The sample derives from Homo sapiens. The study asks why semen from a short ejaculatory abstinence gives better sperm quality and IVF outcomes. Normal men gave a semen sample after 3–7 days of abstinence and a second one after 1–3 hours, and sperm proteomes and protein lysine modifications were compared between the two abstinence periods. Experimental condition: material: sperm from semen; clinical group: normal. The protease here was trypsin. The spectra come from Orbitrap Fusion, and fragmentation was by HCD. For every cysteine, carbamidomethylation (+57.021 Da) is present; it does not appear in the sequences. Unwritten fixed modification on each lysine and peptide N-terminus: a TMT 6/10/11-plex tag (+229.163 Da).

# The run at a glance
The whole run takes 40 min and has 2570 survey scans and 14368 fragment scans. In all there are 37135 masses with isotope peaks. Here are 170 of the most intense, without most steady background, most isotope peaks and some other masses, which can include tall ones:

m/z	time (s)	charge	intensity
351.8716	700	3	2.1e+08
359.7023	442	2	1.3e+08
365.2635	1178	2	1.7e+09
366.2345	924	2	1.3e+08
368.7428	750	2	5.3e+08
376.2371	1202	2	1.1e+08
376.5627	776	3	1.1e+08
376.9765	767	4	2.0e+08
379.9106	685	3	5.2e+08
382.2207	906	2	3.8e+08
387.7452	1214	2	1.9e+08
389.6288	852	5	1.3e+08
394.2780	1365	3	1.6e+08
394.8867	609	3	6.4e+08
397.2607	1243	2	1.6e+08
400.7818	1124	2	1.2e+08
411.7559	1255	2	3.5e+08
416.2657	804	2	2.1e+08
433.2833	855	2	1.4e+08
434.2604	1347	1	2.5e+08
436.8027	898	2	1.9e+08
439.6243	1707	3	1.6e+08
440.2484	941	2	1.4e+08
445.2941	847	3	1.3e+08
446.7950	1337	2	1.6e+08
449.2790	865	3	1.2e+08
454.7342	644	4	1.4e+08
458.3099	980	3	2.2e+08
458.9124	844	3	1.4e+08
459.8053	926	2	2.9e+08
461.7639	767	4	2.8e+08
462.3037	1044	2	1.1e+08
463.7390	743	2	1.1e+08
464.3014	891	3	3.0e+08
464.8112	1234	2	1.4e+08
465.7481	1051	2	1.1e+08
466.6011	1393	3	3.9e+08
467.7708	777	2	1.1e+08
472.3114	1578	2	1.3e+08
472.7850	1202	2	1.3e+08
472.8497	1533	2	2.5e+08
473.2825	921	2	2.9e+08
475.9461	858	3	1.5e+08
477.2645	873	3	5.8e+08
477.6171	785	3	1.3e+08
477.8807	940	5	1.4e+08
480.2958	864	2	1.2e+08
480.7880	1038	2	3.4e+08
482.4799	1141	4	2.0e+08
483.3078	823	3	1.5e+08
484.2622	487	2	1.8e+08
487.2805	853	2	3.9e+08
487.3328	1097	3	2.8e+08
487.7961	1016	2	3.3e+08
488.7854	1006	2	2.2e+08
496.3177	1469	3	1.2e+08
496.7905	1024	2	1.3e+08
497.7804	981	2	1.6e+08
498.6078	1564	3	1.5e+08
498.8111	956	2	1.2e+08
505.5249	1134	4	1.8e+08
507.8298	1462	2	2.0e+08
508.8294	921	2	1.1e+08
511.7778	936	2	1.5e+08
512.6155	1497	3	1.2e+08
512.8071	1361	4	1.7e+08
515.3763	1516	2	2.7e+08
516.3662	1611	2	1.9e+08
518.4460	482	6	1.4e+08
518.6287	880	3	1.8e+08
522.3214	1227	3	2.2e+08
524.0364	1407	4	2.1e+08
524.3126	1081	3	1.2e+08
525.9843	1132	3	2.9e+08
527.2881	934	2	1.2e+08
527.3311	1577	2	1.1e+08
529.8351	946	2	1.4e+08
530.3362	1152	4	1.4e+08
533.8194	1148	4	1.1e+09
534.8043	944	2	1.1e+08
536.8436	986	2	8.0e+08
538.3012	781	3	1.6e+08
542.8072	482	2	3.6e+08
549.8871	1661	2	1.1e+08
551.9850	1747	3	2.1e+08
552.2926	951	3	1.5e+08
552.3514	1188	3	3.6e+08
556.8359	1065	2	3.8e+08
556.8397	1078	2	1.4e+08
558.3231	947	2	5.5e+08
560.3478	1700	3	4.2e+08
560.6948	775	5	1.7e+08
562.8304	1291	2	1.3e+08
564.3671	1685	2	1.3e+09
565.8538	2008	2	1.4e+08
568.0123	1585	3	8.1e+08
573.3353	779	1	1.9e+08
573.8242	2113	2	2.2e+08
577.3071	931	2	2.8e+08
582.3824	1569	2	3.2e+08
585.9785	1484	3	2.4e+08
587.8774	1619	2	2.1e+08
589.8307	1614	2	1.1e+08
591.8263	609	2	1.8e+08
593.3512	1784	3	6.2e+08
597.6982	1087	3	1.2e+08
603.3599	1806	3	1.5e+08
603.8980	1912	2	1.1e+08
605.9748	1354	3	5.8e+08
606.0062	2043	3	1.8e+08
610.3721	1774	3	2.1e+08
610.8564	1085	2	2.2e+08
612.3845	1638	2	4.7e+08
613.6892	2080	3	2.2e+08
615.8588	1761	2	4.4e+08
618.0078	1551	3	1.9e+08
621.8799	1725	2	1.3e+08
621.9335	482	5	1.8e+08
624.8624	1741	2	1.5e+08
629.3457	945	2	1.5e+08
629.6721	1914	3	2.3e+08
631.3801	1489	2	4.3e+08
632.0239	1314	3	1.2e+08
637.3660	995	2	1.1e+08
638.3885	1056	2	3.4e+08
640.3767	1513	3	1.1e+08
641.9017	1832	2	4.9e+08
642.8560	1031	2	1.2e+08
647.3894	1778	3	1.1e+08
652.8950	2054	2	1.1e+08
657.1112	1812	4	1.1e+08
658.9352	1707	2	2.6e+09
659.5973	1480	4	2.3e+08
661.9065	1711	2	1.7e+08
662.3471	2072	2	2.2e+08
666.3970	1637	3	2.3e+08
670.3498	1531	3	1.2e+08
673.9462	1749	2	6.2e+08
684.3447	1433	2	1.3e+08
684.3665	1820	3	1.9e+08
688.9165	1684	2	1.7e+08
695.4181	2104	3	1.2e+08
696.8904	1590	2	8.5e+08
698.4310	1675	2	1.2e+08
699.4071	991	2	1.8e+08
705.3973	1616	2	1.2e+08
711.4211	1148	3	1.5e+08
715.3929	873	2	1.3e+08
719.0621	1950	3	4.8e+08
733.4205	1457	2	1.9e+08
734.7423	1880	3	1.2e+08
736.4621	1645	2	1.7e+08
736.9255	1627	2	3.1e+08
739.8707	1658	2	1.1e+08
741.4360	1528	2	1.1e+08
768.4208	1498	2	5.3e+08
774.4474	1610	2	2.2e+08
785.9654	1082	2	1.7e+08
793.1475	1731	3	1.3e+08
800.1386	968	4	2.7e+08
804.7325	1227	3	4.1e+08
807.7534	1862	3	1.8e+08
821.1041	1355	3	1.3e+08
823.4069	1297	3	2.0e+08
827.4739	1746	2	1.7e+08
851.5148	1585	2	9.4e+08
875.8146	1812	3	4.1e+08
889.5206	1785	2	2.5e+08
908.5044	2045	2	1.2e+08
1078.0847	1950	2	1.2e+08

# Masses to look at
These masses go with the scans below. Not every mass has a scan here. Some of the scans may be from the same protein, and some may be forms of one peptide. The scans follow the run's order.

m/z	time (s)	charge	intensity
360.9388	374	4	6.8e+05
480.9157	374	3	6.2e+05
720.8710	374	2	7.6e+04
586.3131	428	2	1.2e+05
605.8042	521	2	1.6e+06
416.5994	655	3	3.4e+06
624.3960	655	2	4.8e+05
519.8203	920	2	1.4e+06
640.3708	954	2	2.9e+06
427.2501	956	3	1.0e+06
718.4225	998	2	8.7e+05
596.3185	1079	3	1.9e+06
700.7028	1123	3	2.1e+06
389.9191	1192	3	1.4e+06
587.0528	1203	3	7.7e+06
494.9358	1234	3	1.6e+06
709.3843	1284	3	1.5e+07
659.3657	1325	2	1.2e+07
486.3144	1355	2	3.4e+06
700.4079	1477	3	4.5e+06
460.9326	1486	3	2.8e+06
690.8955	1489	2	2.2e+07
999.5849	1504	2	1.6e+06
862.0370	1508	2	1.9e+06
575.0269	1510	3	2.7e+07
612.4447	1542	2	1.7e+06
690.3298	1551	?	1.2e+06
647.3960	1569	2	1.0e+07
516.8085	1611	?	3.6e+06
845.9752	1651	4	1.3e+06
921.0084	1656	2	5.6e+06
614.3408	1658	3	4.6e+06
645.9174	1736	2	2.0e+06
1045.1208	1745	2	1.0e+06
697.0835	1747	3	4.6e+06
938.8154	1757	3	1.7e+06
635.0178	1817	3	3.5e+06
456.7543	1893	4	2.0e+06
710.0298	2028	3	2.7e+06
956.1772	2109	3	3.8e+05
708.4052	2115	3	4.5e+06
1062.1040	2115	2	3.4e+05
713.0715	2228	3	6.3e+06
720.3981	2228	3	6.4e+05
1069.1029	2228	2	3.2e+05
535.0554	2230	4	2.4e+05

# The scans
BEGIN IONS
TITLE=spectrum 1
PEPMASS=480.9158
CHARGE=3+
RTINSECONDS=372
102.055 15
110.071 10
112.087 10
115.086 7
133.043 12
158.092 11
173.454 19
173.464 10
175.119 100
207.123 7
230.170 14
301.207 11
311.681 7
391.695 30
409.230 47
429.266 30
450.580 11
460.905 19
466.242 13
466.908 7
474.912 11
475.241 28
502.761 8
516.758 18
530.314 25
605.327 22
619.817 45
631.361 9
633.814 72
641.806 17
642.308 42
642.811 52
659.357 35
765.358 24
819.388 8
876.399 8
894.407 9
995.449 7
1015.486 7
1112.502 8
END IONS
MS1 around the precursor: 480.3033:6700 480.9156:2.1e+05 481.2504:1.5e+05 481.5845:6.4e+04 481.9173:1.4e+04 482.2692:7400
Assignment: AQTECGRPHR (confidence 99%)
Protein: Dynein axonemal heavy chain 8 (DNAH8, Q96JB1)
Marked peaks:
E immonium	102.055
H immonium	110.071
R-NH3 immonium	112.087
C(cam) immonium	133.043
y1-NH3	158.092
y1	175.119
cleaved tag	230.170
b1	301.207
y5 2+	311.681
y6 2+	391.695
y3	409.230
b2	429.266
p-H2O 3+	474.912
p-NH3 3+	475.241
b7 2+	516.758
b3	530.314
y5-NH3	605.327
a4	631.361
b9 2+	633.814
b4	659.357
y6-NH3	765.358
b5	819.388
y7-NH3	894.407
y8-NH3	995.449
b7-NH3	1015.486

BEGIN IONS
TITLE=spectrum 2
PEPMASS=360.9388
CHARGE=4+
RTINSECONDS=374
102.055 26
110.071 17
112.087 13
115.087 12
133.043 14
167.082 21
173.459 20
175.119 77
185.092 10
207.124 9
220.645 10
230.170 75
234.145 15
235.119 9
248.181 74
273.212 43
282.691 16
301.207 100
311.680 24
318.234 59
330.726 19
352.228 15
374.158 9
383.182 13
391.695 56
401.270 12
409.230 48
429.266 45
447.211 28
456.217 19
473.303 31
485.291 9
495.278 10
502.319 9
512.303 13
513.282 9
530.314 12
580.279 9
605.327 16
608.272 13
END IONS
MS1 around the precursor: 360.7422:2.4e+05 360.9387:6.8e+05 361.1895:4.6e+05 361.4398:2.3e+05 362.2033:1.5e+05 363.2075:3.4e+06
Same neutral mass as scan 1, at another charge and at about the same time. The peaks in common include scan 1's b1, b2, b3, y1, y3, y5 2+ and y6 2+.
Assignment: AQTECGRPHR (confidence 99%)
Protein: Dynein axonemal heavy chain 8 (DNAH8, Q96JB1)
Marked peaks:
E immonium	102.055
H immonium	110.071
R-NH3 immonium	112.087
C(cam) immonium	133.043
y1	175.119
int. PH-CO	207.124
cleaved tag	230.170
int. PH	235.119
a1	273.212
b1	301.207
y5 2+	311.680
int. CGR	374.158
y6-NH3 2+	383.182
y6 2+	391.695
a2	401.270
y3	409.230
b2	429.266
y7-H2O 2+	447.211
y7 2+	456.217
a3	502.319
b3-H2O	512.303
b3-NH3	513.282
b3	530.314
y5-NH3	605.327

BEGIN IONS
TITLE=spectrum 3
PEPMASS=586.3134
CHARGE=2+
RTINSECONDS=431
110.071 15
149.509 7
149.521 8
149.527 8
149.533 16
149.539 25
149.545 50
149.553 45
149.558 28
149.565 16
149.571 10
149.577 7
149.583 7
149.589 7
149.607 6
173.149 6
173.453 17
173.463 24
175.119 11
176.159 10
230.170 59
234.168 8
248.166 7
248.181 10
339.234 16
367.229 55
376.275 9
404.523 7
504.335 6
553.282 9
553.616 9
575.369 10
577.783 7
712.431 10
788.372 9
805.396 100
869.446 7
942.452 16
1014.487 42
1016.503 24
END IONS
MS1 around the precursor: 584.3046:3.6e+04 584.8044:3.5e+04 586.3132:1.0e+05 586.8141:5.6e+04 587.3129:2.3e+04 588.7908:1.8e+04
Assignment: HPQYNQR (confidence 75%); else none of these (confidence 25%)
Protein: Cathepsin G (CTSG, P08311), if the peptide is right
Marked peaks:
H immonium	110.071
y1	175.119
cleaved tag	230.170
a1	339.234
b1	367.229
y6-NH3	788.372
y6	805.396
b5	869.446

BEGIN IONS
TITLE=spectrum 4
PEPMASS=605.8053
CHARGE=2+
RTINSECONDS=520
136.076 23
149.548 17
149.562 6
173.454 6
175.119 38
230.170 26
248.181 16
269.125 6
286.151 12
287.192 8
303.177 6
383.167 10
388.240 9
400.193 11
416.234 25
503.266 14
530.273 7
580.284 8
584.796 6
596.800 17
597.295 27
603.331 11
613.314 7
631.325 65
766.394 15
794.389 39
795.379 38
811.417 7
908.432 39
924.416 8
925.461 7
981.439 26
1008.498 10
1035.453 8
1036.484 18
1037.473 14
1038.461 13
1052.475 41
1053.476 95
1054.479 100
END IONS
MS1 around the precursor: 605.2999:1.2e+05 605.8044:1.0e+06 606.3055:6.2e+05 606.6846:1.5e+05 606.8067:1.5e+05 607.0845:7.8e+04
Assignment: GESQYNQR (confidence 99%)
Protein: Cilia- and flagella-associated protein 58 (CFAP58, Q5T655)
Marked peaks:
Y immonium	136.076
y1	175.119
cleaved tag	230.170
y2-NH3	286.151
b1	287.192
y2	303.177
a2	388.240
y3-NH3	400.193
b2	416.234
b3	503.266
y4	580.284
p-H2O 2+	596.800
p-NH3 2+	597.295
a4	603.331
b4-H2O	613.314
b4	631.325
a5	766.394
b5	794.389
y6	795.379
b6	908.432
y7	924.416
a7	1008.498
b7	1036.484

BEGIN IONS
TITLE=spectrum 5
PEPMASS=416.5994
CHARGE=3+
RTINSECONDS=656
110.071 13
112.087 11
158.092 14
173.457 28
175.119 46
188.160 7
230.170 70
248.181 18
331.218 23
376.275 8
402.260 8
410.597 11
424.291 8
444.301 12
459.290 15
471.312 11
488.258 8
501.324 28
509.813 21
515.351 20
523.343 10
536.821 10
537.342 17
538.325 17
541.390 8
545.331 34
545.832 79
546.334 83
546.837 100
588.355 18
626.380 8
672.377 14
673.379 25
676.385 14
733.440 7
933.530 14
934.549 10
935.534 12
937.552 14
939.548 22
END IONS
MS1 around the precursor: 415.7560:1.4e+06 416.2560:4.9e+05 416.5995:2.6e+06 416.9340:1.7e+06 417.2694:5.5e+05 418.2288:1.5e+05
Assignment: TLGSQKR (confidence 98%)
Protein: Dynein axonemal heavy chain 8 (DNAH8, Q96JB1)
Marked peaks:
R-NH3 immonium	112.087
y1-NH3	158.092
y1	175.119
cleaved tag	230.170
b1	331.218
p-H2O 3+	410.597
b2	444.301
y6 2+	459.290
b3	501.324
y2-NH3	515.351
b6 2+	537.342
b4	588.355

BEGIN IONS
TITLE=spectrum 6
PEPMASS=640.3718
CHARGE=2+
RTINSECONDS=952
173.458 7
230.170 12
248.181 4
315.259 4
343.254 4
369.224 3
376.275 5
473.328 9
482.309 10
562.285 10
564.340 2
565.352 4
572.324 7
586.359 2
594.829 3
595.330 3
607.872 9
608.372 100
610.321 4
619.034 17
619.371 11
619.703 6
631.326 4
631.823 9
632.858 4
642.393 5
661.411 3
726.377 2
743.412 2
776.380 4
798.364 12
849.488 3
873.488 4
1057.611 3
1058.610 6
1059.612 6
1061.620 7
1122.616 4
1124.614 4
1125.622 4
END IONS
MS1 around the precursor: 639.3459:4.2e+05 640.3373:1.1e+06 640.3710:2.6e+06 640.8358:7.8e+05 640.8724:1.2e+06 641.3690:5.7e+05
Assignment: LM[Oxidation]ESTPK (confidence 90%)
Protein: Dynein axonemal heavy chain 8 (DNAH8, Q96JB1)
Marked peaks:
cleaved tag	230.170
a1	315.259
b1	343.254
y1	376.275
y2	473.328
p-CH4SO 2+	608.372
y4	661.411
b5-CH4SO	743.412
y6-CH4SO	873.488

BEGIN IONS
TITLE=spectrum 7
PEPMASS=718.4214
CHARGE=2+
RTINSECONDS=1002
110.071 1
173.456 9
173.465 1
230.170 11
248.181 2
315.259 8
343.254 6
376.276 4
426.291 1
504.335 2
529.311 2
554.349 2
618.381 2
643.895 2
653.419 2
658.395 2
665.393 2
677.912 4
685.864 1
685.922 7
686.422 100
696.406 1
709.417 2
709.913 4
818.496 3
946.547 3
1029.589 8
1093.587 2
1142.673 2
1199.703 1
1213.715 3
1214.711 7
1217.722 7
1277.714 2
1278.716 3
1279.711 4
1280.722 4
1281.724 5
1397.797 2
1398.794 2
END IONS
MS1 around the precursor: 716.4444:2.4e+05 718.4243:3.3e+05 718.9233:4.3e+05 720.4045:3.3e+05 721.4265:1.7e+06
Assignment: IM[Oxidation]QVTNQK (confidence 90%)
Protein: Dynein axonemal heavy chain 8 (DNAH8, Q96JB1)
Marked peaks:
cleaved tag	230.170
a1	315.259
b1	343.254
y1	376.276
b2-CH4SO	426.291
y2	504.335
b3-CH4SO	554.349
y3	618.381
b4-CH4SO	653.419
p-CH4SO 2+	686.422
p-H2O 2+	709.417
p-NH3 2+	709.913
y5	818.496
y6	946.547
y7-CH4SO	1029.589
y7	1093.587

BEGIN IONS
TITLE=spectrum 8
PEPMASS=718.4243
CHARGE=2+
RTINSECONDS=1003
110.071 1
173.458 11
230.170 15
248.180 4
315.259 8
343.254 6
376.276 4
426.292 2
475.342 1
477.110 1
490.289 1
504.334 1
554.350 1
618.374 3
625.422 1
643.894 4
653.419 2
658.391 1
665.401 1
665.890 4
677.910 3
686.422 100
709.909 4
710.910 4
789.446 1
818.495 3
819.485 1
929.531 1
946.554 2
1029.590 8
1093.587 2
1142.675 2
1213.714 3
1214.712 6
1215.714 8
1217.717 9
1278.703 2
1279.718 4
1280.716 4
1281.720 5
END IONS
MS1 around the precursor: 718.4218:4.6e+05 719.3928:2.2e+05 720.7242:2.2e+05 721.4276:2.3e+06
Same precursor as scan 7 and at about the same time. Recurring here: scan 7's b1, y1, y2, y3, y5, y6 and y7.
Assignment: IM[Oxidation]QVTNQK (confidence 90%)
Protein: Dynein axonemal heavy chain 8 (DNAH8, Q96JB1)
Marked peaks:
cleaved tag	230.170
a1	315.259
b1	343.254
y1	376.276
b2-CH4SO	426.292
b2	490.289
y2	504.334
b3-CH4SO	554.350
y3	618.374
b4-CH4SO	653.419
p-CH4SO 2+	686.422
p-NH3 2+	709.909
y5	818.495
y6-NH3	929.531
y6	946.554
y7-CH4SO	1029.590
y7	1093.587

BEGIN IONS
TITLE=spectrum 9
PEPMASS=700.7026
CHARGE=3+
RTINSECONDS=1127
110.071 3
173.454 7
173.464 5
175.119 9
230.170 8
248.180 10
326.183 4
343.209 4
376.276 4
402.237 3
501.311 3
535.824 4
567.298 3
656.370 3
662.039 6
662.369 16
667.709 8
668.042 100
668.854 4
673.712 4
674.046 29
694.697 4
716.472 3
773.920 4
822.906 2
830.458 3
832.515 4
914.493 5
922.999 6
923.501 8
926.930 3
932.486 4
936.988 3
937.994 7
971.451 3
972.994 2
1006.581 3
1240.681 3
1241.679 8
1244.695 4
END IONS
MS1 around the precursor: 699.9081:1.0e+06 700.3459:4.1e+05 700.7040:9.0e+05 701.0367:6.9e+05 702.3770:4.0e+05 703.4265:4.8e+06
Assignment: KEERS[Phospho]FEEAIPAR (confidence 99%)
Protein: Dynein axonemal heavy chain 8 (DNAH8, Q96JB1)
Marked peaks:
y1	175.119
cleaved tag	230.170
y3-NH3	326.183
y3	343.209
b4 2+	501.311
b5-H3PO4 2+	535.824
y6	656.370
p-H3PO4 3+	668.042
p-H2O 3+	694.697
b2	716.472
b9-H3PO4 2+	773.920
b9 2+	822.906
b10-H3PO4 2+	830.458
y8	932.486

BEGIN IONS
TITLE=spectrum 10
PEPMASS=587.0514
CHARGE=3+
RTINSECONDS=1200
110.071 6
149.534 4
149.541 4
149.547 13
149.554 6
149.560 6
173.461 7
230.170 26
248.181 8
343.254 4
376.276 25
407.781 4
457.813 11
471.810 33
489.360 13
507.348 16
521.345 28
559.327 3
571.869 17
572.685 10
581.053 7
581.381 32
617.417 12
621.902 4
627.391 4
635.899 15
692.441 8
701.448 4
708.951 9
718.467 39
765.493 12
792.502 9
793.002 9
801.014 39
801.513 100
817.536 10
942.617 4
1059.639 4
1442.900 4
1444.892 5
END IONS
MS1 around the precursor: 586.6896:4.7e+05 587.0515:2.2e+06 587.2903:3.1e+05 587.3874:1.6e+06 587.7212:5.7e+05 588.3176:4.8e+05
Assignment: LKNQVTQLK (confidence 99%)
Protein: C-1-tetrahydrofolate synthase, cytoplasmic (MTHFD1, P11586)
Marked peaks:
cleaved tag	230.170
b1	343.254
y1	376.276
b3 2+	407.781
b4 2+	471.810
y2	489.360
b5 2+	521.345
b6 2+	571.869
p-H2O 3+	581.053
p-NH3 3+	581.381
y3	617.417
b7-NH3 2+	627.391
b7 2+	635.899
b8 2+	692.441
y8 2+	708.951
y4	718.467
y5	817.536
b4	942.617
y7	1059.639

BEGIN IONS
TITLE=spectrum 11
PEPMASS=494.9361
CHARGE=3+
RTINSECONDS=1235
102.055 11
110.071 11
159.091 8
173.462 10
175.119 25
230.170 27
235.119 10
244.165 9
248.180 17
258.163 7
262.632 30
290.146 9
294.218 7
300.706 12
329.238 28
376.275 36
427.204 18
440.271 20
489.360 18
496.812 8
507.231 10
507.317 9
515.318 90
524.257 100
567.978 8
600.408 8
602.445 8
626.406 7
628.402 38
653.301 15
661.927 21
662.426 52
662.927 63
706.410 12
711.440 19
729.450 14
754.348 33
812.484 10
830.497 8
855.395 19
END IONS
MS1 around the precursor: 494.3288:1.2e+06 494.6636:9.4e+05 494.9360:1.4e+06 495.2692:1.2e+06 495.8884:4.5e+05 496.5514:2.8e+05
Assignment: VWITTEPHDR (confidence 99%)
Protein: Dynein axonemal heavy chain 8 (DNAH8, Q96JB1)
Marked peaks:
E immonium	102.055
H immonium	110.071
W immonium	159.091
y1	175.119
cleaved tag	230.170
int. PH	235.119
y4 2+	262.632
y2	290.146
b1	329.238
y3	427.204
y4-NH3	507.231
b2	515.318
y4	524.257
a3	600.408
b3	628.402
y5	653.301
b4-H2O	711.440
b4	729.450
y6	754.348
b5-H2O	812.484
b5	830.497
y7	855.395

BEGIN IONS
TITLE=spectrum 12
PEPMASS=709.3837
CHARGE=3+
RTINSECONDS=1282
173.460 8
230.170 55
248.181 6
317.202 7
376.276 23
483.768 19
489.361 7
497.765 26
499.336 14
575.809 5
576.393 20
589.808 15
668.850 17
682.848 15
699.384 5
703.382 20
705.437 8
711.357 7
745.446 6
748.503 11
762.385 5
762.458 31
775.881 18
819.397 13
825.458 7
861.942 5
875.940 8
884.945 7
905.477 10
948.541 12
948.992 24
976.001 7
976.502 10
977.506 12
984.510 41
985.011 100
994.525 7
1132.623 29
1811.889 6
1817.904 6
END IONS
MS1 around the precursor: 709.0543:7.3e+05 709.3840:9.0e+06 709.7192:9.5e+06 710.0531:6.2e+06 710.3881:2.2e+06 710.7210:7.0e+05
Assignment: SCCKPSWGESLK (confidence 99%)
Protein: Dynein axonemal heavy chain 8 (DNAH8, Q96JB1)
Marked peaks:
cleaved tag	230.170
b1	317.202
y1	376.276
y2	489.361
b4 2+	497.765
y3	576.393
b6 2+	589.808
b7 2+	682.848
p-H2O 3+	703.382
y4	705.437
b8 2+	711.357
y9 2+	745.446
y5	762.458
b9 2+	775.881
b10 2+	819.397
y10 2+	825.458
b11 2+	875.940
y11 2+	905.477
y6	948.541
b4-NH3	977.506
b4	994.525
y8	1132.623

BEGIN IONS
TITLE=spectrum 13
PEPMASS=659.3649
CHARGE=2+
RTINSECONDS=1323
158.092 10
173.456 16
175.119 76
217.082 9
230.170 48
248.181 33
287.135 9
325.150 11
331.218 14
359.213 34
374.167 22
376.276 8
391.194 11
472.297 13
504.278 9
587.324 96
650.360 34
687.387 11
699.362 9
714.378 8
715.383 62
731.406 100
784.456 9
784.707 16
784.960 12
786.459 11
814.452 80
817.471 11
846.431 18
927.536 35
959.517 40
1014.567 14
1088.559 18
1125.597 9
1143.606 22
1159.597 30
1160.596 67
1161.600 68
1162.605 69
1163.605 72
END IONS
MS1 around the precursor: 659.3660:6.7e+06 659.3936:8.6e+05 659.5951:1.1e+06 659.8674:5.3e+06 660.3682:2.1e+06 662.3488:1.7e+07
Assignment: ELDQVISER (confidence 99%)
Protein: Cilia- and flagella-associated protein 58 (CFAP58, Q5T655)
Marked peaks:
y1-NH3	158.092
y1	175.119
int. SE	217.082
cleaved tag	230.170
y2-NH3	287.135
a1	331.218
b1	359.213
y3-NH3	374.167
y3	391.194
b2	472.297
y4	504.278
b3	587.324
p-H2O 2+	650.360
a4	687.387
y6-NH3	714.378
b4	715.383
y6	731.406
a5	786.459
b5	814.452
y7	846.431
b6	927.536
y8	959.517
b7	1014.567
b8-H2O	1125.597
b8	1143.606

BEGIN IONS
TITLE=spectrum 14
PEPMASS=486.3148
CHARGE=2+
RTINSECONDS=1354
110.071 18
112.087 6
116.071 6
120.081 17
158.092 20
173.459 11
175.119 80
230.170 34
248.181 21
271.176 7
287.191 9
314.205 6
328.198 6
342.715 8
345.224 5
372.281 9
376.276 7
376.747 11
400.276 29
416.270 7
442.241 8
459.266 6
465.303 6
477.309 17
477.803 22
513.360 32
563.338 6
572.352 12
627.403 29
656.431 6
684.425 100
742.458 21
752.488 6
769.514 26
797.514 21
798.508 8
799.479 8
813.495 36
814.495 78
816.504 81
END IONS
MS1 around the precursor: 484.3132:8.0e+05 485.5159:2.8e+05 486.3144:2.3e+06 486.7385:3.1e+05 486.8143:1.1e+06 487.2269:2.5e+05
Assignment: GLLNGIR (confidence 99%)
Protein: Dynein axonemal heavy chain 8 (DNAH8, Q96JB1)
Marked peaks:
R-NH3 immonium	112.087
y1-NH3	158.092
y1	175.119
cleaved tag	230.170
y2-NH3	271.176
b1	287.191
y3-NH3	328.198
y3	345.224
a2	372.281
b2	400.276
y4-NH3	442.241
y4	459.266
p-H2O 2+	477.309
p-NH3 2+	477.803
b3	513.360
y5	572.352
b4	627.403
a5	656.431
b5	684.425
a6	769.514
b6	797.514

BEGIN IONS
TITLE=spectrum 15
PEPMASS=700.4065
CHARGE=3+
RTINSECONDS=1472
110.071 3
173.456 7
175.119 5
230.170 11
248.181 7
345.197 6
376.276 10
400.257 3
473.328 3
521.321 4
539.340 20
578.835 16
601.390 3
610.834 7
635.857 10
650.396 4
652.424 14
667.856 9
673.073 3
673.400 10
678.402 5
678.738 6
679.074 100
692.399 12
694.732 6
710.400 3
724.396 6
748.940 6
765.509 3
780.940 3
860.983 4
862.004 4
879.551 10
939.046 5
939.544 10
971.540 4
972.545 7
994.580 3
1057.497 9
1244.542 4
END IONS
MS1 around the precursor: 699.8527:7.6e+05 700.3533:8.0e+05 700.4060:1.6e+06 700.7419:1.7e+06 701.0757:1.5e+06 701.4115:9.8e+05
Assignment: M[Oxidation]KELEDNLLYK (confidence 99%)
Protein: Dynein axonemal heavy chain 8 (DNAH8, Q96JB1)
Marked peaks:
cleaved tag	230.170
y1	376.276
y2	539.340
b6 2+	610.834
y3	652.424
b7 2+	667.856
p-CH4SO 3+	679.074
p-NH3 3+	694.732
b8 2+	724.396
y4	765.509
b9 2+	780.940
y10 2+	862.004
y5	879.551
y6	994.580

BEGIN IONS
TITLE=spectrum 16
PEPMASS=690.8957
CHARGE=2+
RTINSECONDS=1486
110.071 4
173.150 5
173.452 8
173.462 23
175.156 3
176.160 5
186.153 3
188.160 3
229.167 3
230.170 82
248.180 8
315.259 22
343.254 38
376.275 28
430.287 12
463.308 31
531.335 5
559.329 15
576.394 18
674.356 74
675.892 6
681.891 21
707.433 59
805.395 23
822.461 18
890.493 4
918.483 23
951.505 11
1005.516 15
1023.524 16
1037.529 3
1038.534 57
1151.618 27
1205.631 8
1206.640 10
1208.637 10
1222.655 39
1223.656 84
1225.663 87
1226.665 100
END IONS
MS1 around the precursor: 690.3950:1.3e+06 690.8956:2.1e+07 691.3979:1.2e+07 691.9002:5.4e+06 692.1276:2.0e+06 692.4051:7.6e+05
Assignment: LSEDMLSK (confidence 99%)
Protein: Dynein axonemal heavy chain 8 (DNAH8, Q96JB1)
Marked peaks:
cleaved tag	230.170
a1	315.259
b1	343.254
y1	376.275
b2	430.287
y2	463.308
a3	531.335
b3	559.329
y3	576.394
b4	674.356
p-H2O 2+	681.891
y4	707.433
b5	805.395
y5	822.461
b6	918.483
y6	951.505
b7	1005.516
y7	1038.534

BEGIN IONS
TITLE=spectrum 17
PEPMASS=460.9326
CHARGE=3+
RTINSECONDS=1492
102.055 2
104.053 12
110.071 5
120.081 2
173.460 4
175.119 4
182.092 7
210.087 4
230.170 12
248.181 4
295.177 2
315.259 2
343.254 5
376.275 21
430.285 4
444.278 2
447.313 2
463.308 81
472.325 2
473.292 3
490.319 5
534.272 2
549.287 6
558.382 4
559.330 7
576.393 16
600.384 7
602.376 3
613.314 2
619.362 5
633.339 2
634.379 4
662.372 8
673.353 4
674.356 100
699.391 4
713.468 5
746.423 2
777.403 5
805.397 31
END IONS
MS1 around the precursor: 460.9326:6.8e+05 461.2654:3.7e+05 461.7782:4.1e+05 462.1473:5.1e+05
The same neutral mass as scan 16, at another charge and at about the same time. The peaks in common include that scan's b1, b2, b3, b4, b5, y1, y2 and y3.
Assignment: LSEDMLSK (confidence 99%)
Protein: Dynein axonemal heavy chain 8 (DNAH8, Q96JB1)
Marked peaks:
E immonium	102.055
M immonium	104.053
cleaved tag	230.170
a1	315.259
b1	343.254
y1	376.275
b2	430.285
y2	463.308
y3-H2O	558.382
b3	559.330
y3	576.393
b4	674.356
a5	777.403
b5	805.397

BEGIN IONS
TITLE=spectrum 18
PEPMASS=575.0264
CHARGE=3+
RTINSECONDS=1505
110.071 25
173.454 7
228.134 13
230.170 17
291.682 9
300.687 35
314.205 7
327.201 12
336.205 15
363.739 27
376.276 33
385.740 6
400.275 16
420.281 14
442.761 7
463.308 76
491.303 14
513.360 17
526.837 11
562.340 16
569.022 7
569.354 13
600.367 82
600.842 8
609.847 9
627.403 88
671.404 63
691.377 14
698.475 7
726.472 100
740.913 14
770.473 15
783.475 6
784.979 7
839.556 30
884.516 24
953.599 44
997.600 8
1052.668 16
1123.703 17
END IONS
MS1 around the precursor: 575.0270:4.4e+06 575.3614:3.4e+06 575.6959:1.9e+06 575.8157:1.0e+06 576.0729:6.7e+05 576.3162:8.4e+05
Assignment: AVINVLNVAHSK (confidence 99%)
Protein: Dynein axonemal heavy chain 8 (DNAH8, Q96JB1)
Marked peaks:
H immonium	110.071
int. IN	228.134
cleaved tag	230.170
y3-H2O 2+	291.682
y3 2+	300.687
y4-H2O 2+	327.201
y4 2+	336.205
y1	376.276
y5 2+	385.740
b2	400.275
y6 2+	442.761
y2	463.308
b3	513.360
p-H2O 3+	569.022
p-NH3 3+	569.354
y3	600.367
b4	627.403
y4	671.404
a5	698.475
b5	726.472
y5	770.473
b6	839.556
y6	884.516
b7	953.599
y7	997.600
b8	1052.668
b9	1123.703

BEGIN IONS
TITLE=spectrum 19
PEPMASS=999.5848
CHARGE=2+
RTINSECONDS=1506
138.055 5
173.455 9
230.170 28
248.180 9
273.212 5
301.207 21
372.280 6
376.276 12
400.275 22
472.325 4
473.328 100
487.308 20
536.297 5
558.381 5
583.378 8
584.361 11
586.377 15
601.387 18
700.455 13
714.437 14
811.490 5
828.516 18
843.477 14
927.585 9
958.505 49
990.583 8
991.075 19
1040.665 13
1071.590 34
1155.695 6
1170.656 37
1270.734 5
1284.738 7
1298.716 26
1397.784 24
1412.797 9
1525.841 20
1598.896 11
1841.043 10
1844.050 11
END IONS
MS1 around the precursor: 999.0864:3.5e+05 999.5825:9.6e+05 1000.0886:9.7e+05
Assignment: AVSVQEDLVQVQPK (confidence 99%)
Protein: Dynein axonemal heavy chain 8 (DNAH8, Q96JB1)
Marked peaks:
cleaved tag	230.170
a1	273.212
b1	301.207
a2	372.280
y1	376.276
b2	400.275
y2	473.328
b3	487.308
a4	558.381
y3-H2O	583.378
y3-NH3	584.361
b4	586.377
y3	601.387
y4	700.455
b5	714.437
y5-NH3	811.490
y5	828.516
b6	843.477
y6	927.585
b7	958.505
p-H2O 2+	990.583
p-NH3 2+	991.075
y7	1040.665
b8	1071.590
y8	1155.695
b9	1170.656
y9	1284.738
b10	1298.716
b11	1397.784
y10	1412.797
b12	1525.841
y12	1598.896

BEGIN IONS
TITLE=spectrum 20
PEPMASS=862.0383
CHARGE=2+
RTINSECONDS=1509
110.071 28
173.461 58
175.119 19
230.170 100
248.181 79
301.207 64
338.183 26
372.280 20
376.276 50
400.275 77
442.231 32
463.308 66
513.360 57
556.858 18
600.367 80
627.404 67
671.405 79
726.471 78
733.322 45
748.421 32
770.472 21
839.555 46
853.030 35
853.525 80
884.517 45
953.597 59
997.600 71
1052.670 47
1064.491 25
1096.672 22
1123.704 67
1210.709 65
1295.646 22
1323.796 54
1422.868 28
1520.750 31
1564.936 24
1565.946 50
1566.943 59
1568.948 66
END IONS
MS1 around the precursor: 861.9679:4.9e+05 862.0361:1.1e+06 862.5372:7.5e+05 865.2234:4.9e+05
The same neutral mass as scan 18, at another charge and at about the same time. Shared peaks include that scan's b9, y1, y2, y3, y4, y5, y6 and y7.
Assignment: AVINVLNVAHSK (confidence 99%)
Protein: Dynein axonemal heavy chain 8 (DNAH8, Q96JB1)
Marked peaks:
H immonium	110.071
cleaved tag	230.170
b1	301.207
a2	372.280
y1	376.276
b2	400.275
y2	463.308
b3	513.360
y3	600.367
b4	627.404
y4	671.405
b5	726.471
y5	770.472
b6	839.555
p-H2O 2+	853.030
p-NH3 2+	853.525
y6	884.517
b7	953.597
y7	997.600
b8	1052.670
y8	1096.672
b9	1123.704
y9	1210.709
y10	1323.796
y11	1422.868

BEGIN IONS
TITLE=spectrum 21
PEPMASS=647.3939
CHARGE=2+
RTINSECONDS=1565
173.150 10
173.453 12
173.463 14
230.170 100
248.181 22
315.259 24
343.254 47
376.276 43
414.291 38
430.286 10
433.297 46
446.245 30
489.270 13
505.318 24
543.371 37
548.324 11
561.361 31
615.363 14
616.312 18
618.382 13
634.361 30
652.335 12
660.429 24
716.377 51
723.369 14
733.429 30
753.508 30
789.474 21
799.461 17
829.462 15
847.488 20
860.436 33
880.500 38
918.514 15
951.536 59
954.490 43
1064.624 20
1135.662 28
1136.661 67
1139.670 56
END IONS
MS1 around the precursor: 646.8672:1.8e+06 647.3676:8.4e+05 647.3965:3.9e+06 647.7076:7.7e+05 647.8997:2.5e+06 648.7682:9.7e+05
Assignment: LAFVEEK (confidence 99%)
Protein: Sentrin-specific protease 8 (SENP8, Q96LD8)
Marked peaks:
cleaved tag	230.170
a1	315.259
b1	343.254
y1	376.276
b2	414.291
y2	505.318
b3	561.361
y3	634.361
b4	660.429
y4	733.429
b5	789.474
y5	880.500
b6	918.514
y6	951.536

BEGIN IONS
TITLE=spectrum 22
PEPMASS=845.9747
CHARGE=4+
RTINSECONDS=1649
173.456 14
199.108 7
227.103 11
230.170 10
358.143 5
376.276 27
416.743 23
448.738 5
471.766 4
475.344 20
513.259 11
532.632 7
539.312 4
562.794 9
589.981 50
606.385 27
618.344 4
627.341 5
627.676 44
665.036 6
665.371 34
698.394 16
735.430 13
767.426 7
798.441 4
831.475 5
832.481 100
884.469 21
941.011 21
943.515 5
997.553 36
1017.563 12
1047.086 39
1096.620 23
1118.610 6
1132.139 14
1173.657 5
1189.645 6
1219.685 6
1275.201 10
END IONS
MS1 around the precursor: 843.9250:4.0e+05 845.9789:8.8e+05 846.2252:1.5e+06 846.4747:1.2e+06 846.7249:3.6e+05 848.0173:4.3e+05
Assignment: TAHLDEEVNKGDILVVATGQPEMVK (confidence 99%)
Protein: C-1-tetrahydrofolate synthase, cytoplasmic (MTHFD1, P11586)
Marked peaks:
int. PE-CO	199.108
int. PE	227.103
cleaved tag	230.170
int. PEM	358.143
y1	376.276
y5 2+	416.743
b6 2+	448.738
y6-H2O 2+	471.766
y2	475.344
b7 2+	513.259
b10 3+	532.632
b3	539.312
b8 2+	562.794
b12 3+	589.981
y3	606.385
b13 3+	627.676
b14 3+	665.371
b15 3+	698.394
y4	735.430
b5	767.426
b10 2+	798.441
y5	832.481
b12 2+	884.469
b13 2+	941.011
y6-NH3	943.515
b14 2+	997.553
y7	1017.563
b15 2+	1047.086
b16 2+	1096.620
y8	1118.610
b17 2+	1132.139
b18-H2O 2+	1173.657
y9	1189.645
b20 2+	1275.201

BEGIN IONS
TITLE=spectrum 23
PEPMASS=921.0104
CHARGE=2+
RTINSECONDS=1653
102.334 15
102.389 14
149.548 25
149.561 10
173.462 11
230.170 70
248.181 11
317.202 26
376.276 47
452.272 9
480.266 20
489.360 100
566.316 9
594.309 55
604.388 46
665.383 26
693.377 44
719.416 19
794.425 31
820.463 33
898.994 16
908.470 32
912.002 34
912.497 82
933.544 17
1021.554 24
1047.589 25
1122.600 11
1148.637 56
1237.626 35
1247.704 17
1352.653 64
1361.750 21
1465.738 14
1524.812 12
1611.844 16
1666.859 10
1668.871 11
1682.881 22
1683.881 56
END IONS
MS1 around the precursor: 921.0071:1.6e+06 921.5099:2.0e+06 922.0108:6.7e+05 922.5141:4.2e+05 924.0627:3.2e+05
Assignment: SYNVTNLTDDLK (confidence 99%)
Protein: Dynein axonemal heavy chain 8 (DNAH8, Q96JB1)
Marked peaks:
cleaved tag	230.170
b1	317.202
y1	376.276
a2	452.272
b2	480.266
y2	489.360
a3	566.316
b3	594.309
y3	604.388
a4	665.383
b4	693.377
y4	719.416
b5	794.425
y5	820.463
b6	908.470
p-H2O 2+	912.002
p-NH3 2+	912.497
y6	933.544
b7	1021.554
y7	1047.589
b8	1122.600
y8	1148.637
b9	1237.626
y9	1247.704
b10	1352.653
y10	1361.750
b11	1465.738
y11	1524.812

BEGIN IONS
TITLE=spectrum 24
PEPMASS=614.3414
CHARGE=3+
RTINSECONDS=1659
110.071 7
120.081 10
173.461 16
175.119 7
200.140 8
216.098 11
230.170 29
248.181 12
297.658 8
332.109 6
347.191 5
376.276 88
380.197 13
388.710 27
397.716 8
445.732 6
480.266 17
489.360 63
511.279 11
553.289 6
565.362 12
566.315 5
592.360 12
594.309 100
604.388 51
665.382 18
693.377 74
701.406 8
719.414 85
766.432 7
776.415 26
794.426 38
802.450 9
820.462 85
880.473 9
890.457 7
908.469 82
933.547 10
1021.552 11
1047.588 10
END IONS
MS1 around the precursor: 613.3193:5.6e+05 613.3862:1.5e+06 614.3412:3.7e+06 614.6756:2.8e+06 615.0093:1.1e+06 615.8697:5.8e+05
The same neutral mass as scan 23, at another charge and at about the same time. The peaks in common include that scan's b7, y1, y2, y3, y4, y5, y6 and y7.
Assignment: SYNVTNLTDDLK (confidence 99%)
Protein: Dynein axonemal heavy chain 8 (DNAH8, Q96JB1)
Marked peaks:
int. TN	216.098
cleaved tag	230.170
int. TDD	332.109
y1	376.276
b2	480.266
y2	489.360
a3	566.315
b3	594.309
y3	604.388
a4	665.382
b4	693.377
y4-H2O	701.406
y4	719.414
a5	766.432
b5-H2O	776.415
b5	794.426
y5-H2O	802.450
y5	820.462
a6	880.473
b6-H2O	890.457
b6	908.469
y6	933.547
b7	1021.552
y7	1047.588

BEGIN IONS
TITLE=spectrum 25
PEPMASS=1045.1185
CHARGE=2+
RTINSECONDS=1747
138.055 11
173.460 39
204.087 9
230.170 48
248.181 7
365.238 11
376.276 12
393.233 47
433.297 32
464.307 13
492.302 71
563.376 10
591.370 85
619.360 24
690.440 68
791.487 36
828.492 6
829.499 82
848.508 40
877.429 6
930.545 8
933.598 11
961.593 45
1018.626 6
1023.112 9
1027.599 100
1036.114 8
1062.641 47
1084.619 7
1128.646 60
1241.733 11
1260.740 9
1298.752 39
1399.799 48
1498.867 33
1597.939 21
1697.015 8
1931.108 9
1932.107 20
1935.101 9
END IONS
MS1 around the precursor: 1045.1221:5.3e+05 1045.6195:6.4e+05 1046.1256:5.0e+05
Assignment: YVVVTGITPTPLGEGK (confidence 99%)
Protein: C-1-tetrahydrofolate synthase, cytoplasmic (MTHFD1, P11586)
Marked peaks:
cleaved tag	230.170
a1	365.238
y1	376.276
b1	393.233
y2	433.297
a2	464.307
b2	492.302
a3	563.376
b3	591.370
y4	619.360
b4	690.440
b5	791.487
y6	829.499
b6	848.508
y7	930.545
a7	933.598
b7	961.593
y8	1027.599
p-H2O 2+	1036.114
b8	1062.641
y9	1128.646
y10	1241.733
b10	1260.740
y11	1298.752
y12	1399.799
y13	1498.867
y14	1597.939
y15	1697.015

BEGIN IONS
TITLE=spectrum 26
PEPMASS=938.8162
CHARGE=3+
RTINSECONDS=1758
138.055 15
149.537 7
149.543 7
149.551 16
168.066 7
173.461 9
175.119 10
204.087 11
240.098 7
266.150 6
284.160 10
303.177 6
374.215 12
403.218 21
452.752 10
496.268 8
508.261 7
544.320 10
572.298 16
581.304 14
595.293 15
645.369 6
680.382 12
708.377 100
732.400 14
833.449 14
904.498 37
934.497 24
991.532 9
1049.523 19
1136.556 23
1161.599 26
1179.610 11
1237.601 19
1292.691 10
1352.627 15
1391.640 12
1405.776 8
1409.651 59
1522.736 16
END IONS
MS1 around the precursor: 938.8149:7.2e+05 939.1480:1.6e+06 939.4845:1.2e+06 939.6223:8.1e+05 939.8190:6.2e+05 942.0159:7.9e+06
Assignment: YDSIPVSTSLLGDTSDTTSTGLAQR (confidence 99%)
Protein: Proteasome assembly chaperone 4 (PSMG4, Q5JS54)
Marked peaks:
y1	175.119
int. PVS-H2O	266.150
int. PVS	284.160
y2	303.177
y3	374.215
b2	508.261
y5	544.320
b3	595.293
y6	645.369
a4	680.382
b4	708.377
y7	732.400
y8	833.449
b6	904.498
y9	934.497
b7	991.532
y10	1049.523
y11	1136.556
b9-H2O	1161.599
b9	1179.610
y12	1237.601
b10	1292.691
y13	1352.627
y14-H2O	1391.640
b11	1405.776
y14	1409.651
y15	1522.736

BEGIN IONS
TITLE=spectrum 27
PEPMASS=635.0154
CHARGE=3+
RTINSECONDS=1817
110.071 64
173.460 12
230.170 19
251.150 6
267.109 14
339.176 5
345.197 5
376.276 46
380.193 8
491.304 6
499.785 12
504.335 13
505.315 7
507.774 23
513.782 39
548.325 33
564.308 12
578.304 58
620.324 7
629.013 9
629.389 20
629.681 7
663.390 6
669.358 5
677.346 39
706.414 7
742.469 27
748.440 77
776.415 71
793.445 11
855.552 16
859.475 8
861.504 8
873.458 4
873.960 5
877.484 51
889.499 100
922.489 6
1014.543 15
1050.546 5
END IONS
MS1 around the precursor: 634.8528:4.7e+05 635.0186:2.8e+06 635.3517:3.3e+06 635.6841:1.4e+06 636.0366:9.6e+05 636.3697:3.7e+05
Assignment: DFQGVLHELSGDK (confidence 99%)
Protein: Cilia- and flagella-associated protein 58 (CFAP58, Q5T655)
Marked peaks:
H immonium	110.071
cleaved tag	230.170
int. LH	251.150
int. HE	267.109
b1	345.197
y1	376.276
int. LHE	380.193
y2	491.304
y7 2+	507.774
b7 2+	513.782
y3	548.325
b8 2+	578.304
b3	620.324
p-H2O 3+	629.013
b10-H2O 2+	669.358
b4	677.346
y5	748.440
b5	776.415
y6-H2O	859.475
a6	861.504
y6	877.484
b6	889.499
y7	1014.543

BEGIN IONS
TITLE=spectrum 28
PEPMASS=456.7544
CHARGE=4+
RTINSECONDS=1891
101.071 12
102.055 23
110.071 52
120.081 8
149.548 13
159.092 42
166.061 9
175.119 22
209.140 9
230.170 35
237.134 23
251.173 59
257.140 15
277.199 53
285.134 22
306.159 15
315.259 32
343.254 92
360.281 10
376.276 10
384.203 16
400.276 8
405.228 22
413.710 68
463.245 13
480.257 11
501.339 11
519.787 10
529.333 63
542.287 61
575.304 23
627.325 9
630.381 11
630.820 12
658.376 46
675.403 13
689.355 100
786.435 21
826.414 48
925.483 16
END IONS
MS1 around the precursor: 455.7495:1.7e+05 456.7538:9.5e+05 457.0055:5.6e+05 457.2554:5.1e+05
Assignment: LWEQLVHFHVMR (confidence 99%)
Protein: Proteasome assembly chaperone 4 (PSMG4, Q5JS54)
Marked peaks:
Q immonium	101.071
E immonium	102.055
H immonium	110.071
F immonium	120.081
W immonium	159.092
y1	175.119
int. VH-CO	209.140
cleaved tag	230.170
int. VH	237.134
int. HF-CO	257.140
int. HF	285.134
y2	306.159
a1	315.259
b1	343.254
int. VHF	384.203
y3	405.228
y6 2+	413.710
y7 2+	463.245
a2	501.339
y8 2+	519.787
b2	529.333
y4	542.287
y9-NH3 2+	575.304
a3	630.381
b3	658.376
y5	689.355
b4	786.435
y6	826.414
y7	925.483

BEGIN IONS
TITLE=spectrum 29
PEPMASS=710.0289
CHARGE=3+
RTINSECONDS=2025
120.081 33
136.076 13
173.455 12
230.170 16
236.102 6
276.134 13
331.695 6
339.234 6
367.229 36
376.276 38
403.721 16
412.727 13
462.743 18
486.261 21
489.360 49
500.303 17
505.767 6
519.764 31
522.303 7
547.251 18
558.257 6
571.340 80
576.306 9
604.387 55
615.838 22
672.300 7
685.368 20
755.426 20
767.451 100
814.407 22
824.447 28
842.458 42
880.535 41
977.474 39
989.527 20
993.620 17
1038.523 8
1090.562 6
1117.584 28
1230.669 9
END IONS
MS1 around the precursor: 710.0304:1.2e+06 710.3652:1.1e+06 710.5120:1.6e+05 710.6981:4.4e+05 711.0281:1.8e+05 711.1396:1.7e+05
Assignment: HPPTFDNLYEYFISR (confidence 99%)
Protein: Dynein axonemal heavy chain 8 (DNAH8, Q96JB1)
Marked peaks:
F immonium	120.081
Y immonium	136.076
cleaved tag	230.170
b4 2+	331.695
a1	339.234
b1	367.229
b6 2+	462.743
b7 2+	519.764
y4	522.303
int. PPTFD	558.257
b8 2+	576.306
int. PPTFDN	672.300
y5	685.368
y6	814.407
y7	977.474
b7	1038.523
y8	1090.562

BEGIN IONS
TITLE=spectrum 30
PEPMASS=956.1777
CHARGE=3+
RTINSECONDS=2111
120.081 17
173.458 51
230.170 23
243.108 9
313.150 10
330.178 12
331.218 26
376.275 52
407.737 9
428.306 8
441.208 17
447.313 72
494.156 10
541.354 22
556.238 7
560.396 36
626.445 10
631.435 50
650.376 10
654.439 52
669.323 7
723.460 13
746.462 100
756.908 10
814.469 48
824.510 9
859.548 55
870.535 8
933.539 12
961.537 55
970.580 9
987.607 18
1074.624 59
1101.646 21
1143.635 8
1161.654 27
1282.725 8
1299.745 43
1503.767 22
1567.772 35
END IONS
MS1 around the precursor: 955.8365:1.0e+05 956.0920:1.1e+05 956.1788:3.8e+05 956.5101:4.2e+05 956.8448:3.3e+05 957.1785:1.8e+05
Assignment: TPLICFLSM[Oxidation]GSDPTNQIDALAK (confidence 99%)
Protein: Dynein axonemal heavy chain 8 (DNAH8, Q96JB1)
Marked peaks:
F immonium	120.081
cleaved tag	230.170
int. NQ	243.108
int. PTN	313.150
b1	331.218
y1	376.275
int. PTNQ	441.208
y2	447.313
b3	541.354
y3	560.396
a4	626.445
y4	631.435
y10 2+	650.376
b4	654.439
int. PTNQID	669.323
y5	746.462
b5	814.469
y6	859.548
a6	933.539
b6	961.537
y7-NH3	970.580
y7	987.607
b7	1074.624
y8	1101.646
b8-H2O	1143.635
b8	1161.654
y10-NH3	1282.725
y10	1299.745
b12-CH4SO	1503.767
b12	1567.772

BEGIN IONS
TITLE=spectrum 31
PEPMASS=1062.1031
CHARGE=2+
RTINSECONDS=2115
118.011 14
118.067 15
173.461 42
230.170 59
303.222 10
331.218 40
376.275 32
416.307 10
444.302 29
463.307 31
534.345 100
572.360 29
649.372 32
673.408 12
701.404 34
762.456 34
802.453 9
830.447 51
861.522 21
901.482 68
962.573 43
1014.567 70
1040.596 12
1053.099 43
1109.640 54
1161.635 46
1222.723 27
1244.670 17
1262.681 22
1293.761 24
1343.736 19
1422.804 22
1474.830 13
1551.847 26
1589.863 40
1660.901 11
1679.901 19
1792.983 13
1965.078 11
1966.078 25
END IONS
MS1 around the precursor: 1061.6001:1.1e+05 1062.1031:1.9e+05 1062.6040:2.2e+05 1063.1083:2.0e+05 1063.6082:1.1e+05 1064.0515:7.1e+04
Assignment: TIQEEALFTVLDASK (confidence 99%)
Protein: Dynein axonemal heavy chain 8 (DNAH8, Q96JB1)
Marked peaks:
cleaved tag	230.170
a1	303.222
b1	331.218
y1	376.275
a2	416.307
b2	444.302
y2	463.307
y3	534.345
b3	572.360
y4	649.372
a4	673.408
b4	701.404
y5	762.456
a5	802.453
b5	830.447
y6	861.522
b6	901.482
y7	962.573
b7	1014.567
p-H2O 2+	1053.099
y8	1109.640
b8	1161.635
y9	1222.723
b9-H2O	1244.670
b9	1262.681
y10	1293.761
b10-H2O	1343.736
y11	1422.804
b11	1474.830
y12	1551.847
b12	1589.863
b13	1660.901
y13	1679.901
y14	1792.983

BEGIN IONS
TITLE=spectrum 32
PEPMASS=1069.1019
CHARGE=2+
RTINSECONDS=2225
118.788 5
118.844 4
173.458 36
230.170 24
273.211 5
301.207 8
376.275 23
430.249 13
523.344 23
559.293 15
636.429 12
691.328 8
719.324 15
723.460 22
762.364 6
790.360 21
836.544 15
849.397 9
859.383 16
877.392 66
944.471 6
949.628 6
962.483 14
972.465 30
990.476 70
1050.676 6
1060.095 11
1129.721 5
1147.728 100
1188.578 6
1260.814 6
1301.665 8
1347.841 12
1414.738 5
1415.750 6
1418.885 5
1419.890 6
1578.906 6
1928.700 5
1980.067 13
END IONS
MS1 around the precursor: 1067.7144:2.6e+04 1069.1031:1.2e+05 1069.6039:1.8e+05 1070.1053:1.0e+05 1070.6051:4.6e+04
Assignment: AEECASIPTLLSLFK (confidence 99%)
Protein: Dynein axonemal heavy chain 8 (DNAH8, Q96JB1)
Marked peaks:
cleaved tag	230.170
a1	273.211
b1	301.207
y1	376.275
b2	430.249
y2	523.344
b3	559.293
y3	636.429
a4	691.328
b4	719.324
y4	723.460
a5	762.364
b5	790.360
y5	836.544
a6	849.397
b6-H2O	859.383
b6	877.392
y6	949.628
a7	962.483
b7-H2O	972.465
b7	990.476
y7	1050.676
p-H2O 2+	1060.095
y8-H2O	1129.721
y8	1147.728
b9	1188.578
y9	1260.814
b10	1301.665
y10	1347.841
b11	1414.738
b11 iso1	1415.750
y11	1418.885
y11 iso1	1419.890
y12	1578.906

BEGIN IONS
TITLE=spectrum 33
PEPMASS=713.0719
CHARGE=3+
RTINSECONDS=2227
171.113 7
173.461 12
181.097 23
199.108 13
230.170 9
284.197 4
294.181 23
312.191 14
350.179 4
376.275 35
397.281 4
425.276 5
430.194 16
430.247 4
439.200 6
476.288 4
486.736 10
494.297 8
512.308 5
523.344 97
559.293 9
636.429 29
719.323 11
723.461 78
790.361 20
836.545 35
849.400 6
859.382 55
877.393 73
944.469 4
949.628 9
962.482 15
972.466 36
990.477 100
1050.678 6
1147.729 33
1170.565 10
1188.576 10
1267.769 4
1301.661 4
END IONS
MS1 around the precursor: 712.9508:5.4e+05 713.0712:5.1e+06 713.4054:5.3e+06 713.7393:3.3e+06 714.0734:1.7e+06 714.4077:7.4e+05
Same neutral mass as scan 32, in a different charge state and at about the same time. The peaks in common include scan 32's y1, y2, y3, y4, y5, y6, y7 and y8.
Assignment: AEECASIPTLLSLFK (confidence 99%)
Protein: Dynein axonemal heavy chain 8 (DNAH8, Q96JB1)
Marked peaks:
int. PT-CO	171.113
int. PT-H2O	181.097
int. PT	199.108
cleaved tag	230.170
int. IPT-H2O	294.181
int. IPT	312.191
y1	376.275
int. IPTL	425.276
b2	430.247
int. PTLLS	512.308
y2	523.344
b3	559.293
y3	636.429
b4	719.323
y4	723.461
b5	790.361
y5	836.545
a6	849.400
b6-H2O	859.382
b6	877.393
y6	949.628
a7	962.482
b7-H2O	972.466
b7	990.477
y7	1050.678
y8	1147.729
b9-H2O	1170.565
b9	1188.576
b10	1301.661

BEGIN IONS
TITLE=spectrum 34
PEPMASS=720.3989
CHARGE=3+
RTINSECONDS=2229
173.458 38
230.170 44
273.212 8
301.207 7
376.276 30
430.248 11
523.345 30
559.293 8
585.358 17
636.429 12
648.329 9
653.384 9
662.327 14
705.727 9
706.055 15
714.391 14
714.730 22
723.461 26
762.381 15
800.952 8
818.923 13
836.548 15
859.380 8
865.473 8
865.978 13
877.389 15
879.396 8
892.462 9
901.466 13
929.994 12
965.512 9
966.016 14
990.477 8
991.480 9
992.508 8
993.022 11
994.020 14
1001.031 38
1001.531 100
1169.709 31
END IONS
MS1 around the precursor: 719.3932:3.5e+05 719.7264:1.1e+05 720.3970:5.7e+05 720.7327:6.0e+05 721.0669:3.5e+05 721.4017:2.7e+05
Assignment: unidentified

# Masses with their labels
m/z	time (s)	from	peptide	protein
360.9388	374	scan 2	AQTECGRPHR	DNAH8
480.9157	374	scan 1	AQTECGRPHR	DNAH8
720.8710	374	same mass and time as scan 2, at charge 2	AQTECGRPHR	DNAH8
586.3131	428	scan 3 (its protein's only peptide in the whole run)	HPQYNQR (uncertain)	CTSG, if the peptide is right (rests on one peptide)
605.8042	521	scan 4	GESQYNQR	CFAP58
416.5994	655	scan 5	TLGSQKR	DNAH8
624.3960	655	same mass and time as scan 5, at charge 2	TLGSQKR	DNAH8
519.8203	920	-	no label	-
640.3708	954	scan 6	LM[Oxidation]ESTPK	DNAH8
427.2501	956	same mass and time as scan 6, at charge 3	LM[Oxidation]ESTPK	DNAH8
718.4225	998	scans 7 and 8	IM[Oxidation]QVTNQK	DNAH8
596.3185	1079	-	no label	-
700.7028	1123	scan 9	KEERS[Phospho]FEEAIPAR	DNAH8
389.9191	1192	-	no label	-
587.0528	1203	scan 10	LKNQVTQLK	MTHFD1
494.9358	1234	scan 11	VWITTEPHDR	DNAH8
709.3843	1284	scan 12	SCCKPSWGESLK	DNAH8
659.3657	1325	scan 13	ELDQVISER	CFAP58
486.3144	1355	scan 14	GLLNGIR	DNAH8
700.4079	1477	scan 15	M[Oxidation]KELEDNLLYK	DNAH8
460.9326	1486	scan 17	LSEDMLSK	DNAH8
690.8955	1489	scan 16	LSEDMLSK	DNAH8
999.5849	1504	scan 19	AVSVQEDLVQVQPK	DNAH8
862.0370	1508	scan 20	AVINVLNVAHSK	DNAH8
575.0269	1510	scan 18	AVINVLNVAHSK	DNAH8
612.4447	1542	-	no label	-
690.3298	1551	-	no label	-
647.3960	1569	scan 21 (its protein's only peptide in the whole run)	LAFVEEK	SENP8 (rests on one peptide)
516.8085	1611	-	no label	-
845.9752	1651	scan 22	TAHLDEEVNKGDILVVATGQPEMVK	MTHFD1
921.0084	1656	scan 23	SYNVTNLTDDLK	DNAH8
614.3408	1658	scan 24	SYNVTNLTDDLK	DNAH8
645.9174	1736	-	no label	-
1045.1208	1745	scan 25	YVVVTGITPTPLGEGK	MTHFD1
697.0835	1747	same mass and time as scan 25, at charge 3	YVVVTGITPTPLGEGK	MTHFD1
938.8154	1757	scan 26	YDSIPVSTSLLGDTSDTTSTGLAQR	PSMG4
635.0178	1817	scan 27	DFQGVLHELSGDK	CFAP58
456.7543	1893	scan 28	LWEQLVHFHVMR	PSMG4
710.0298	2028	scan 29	HPPTFDNLYEYFISR	DNAH8
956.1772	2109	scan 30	TPLICFLSM[Oxidation]GSDPTNQIDALAK	DNAH8
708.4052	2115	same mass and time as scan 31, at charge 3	TIQEEALFTVLDASK	DNAH8
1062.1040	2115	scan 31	TIQEEALFTVLDASK	DNAH8
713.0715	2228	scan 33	AEECASIPTLLSLFK	DNAH8
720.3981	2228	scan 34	no label	-
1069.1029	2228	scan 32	AEECASIPTLLSLFK	DNAH8
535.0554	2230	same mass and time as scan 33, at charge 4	AEECASIPTLLSLFK	DNAH8

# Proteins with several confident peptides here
- Scans 1, 2, 5, 6, 7, 8, 9, 11, 12, 14, 15, 16, 17, 18, 19, 20, 23, 24, 29, 30, 31, 32 and 33: 17 peptides of Dynein axonemal heavy chain 8 (DNAH8, Q96JB1). These scans cover residues 34-55, 200-211, 955-967, 1179-1192, 1721-1728, 2030-2036, 2144-2153, 2675-2689, 2849-2860, 2927-2941, 3208-3219, 3622-3632, 3908-3929, 3993-4002, 4224-4231 and 4417-4423 of its 4490 residues.
- Scans 4, 13 and 27: 3 peptides of Cilia- and flagella-associated protein 58 (CFAP58, Q5T655). These scans cover residues 22-34, 602-610 and 641-648 of its 872 residues.
- Scans 10, 22 and 25: 3 peptides of C-1-tetrahydrofolate synthase, cytoplasmic (MTHFD1, P11586). These scans cover residues 20-28, 199-223 and 371-386 of its 935 residues.
- Scans 26 and 28: 2 peptides of Proteasome assembly chaperone 4 (PSMG4, Q5JS54). These scans cover residues 21-32 and 58-82 of its 123 residues.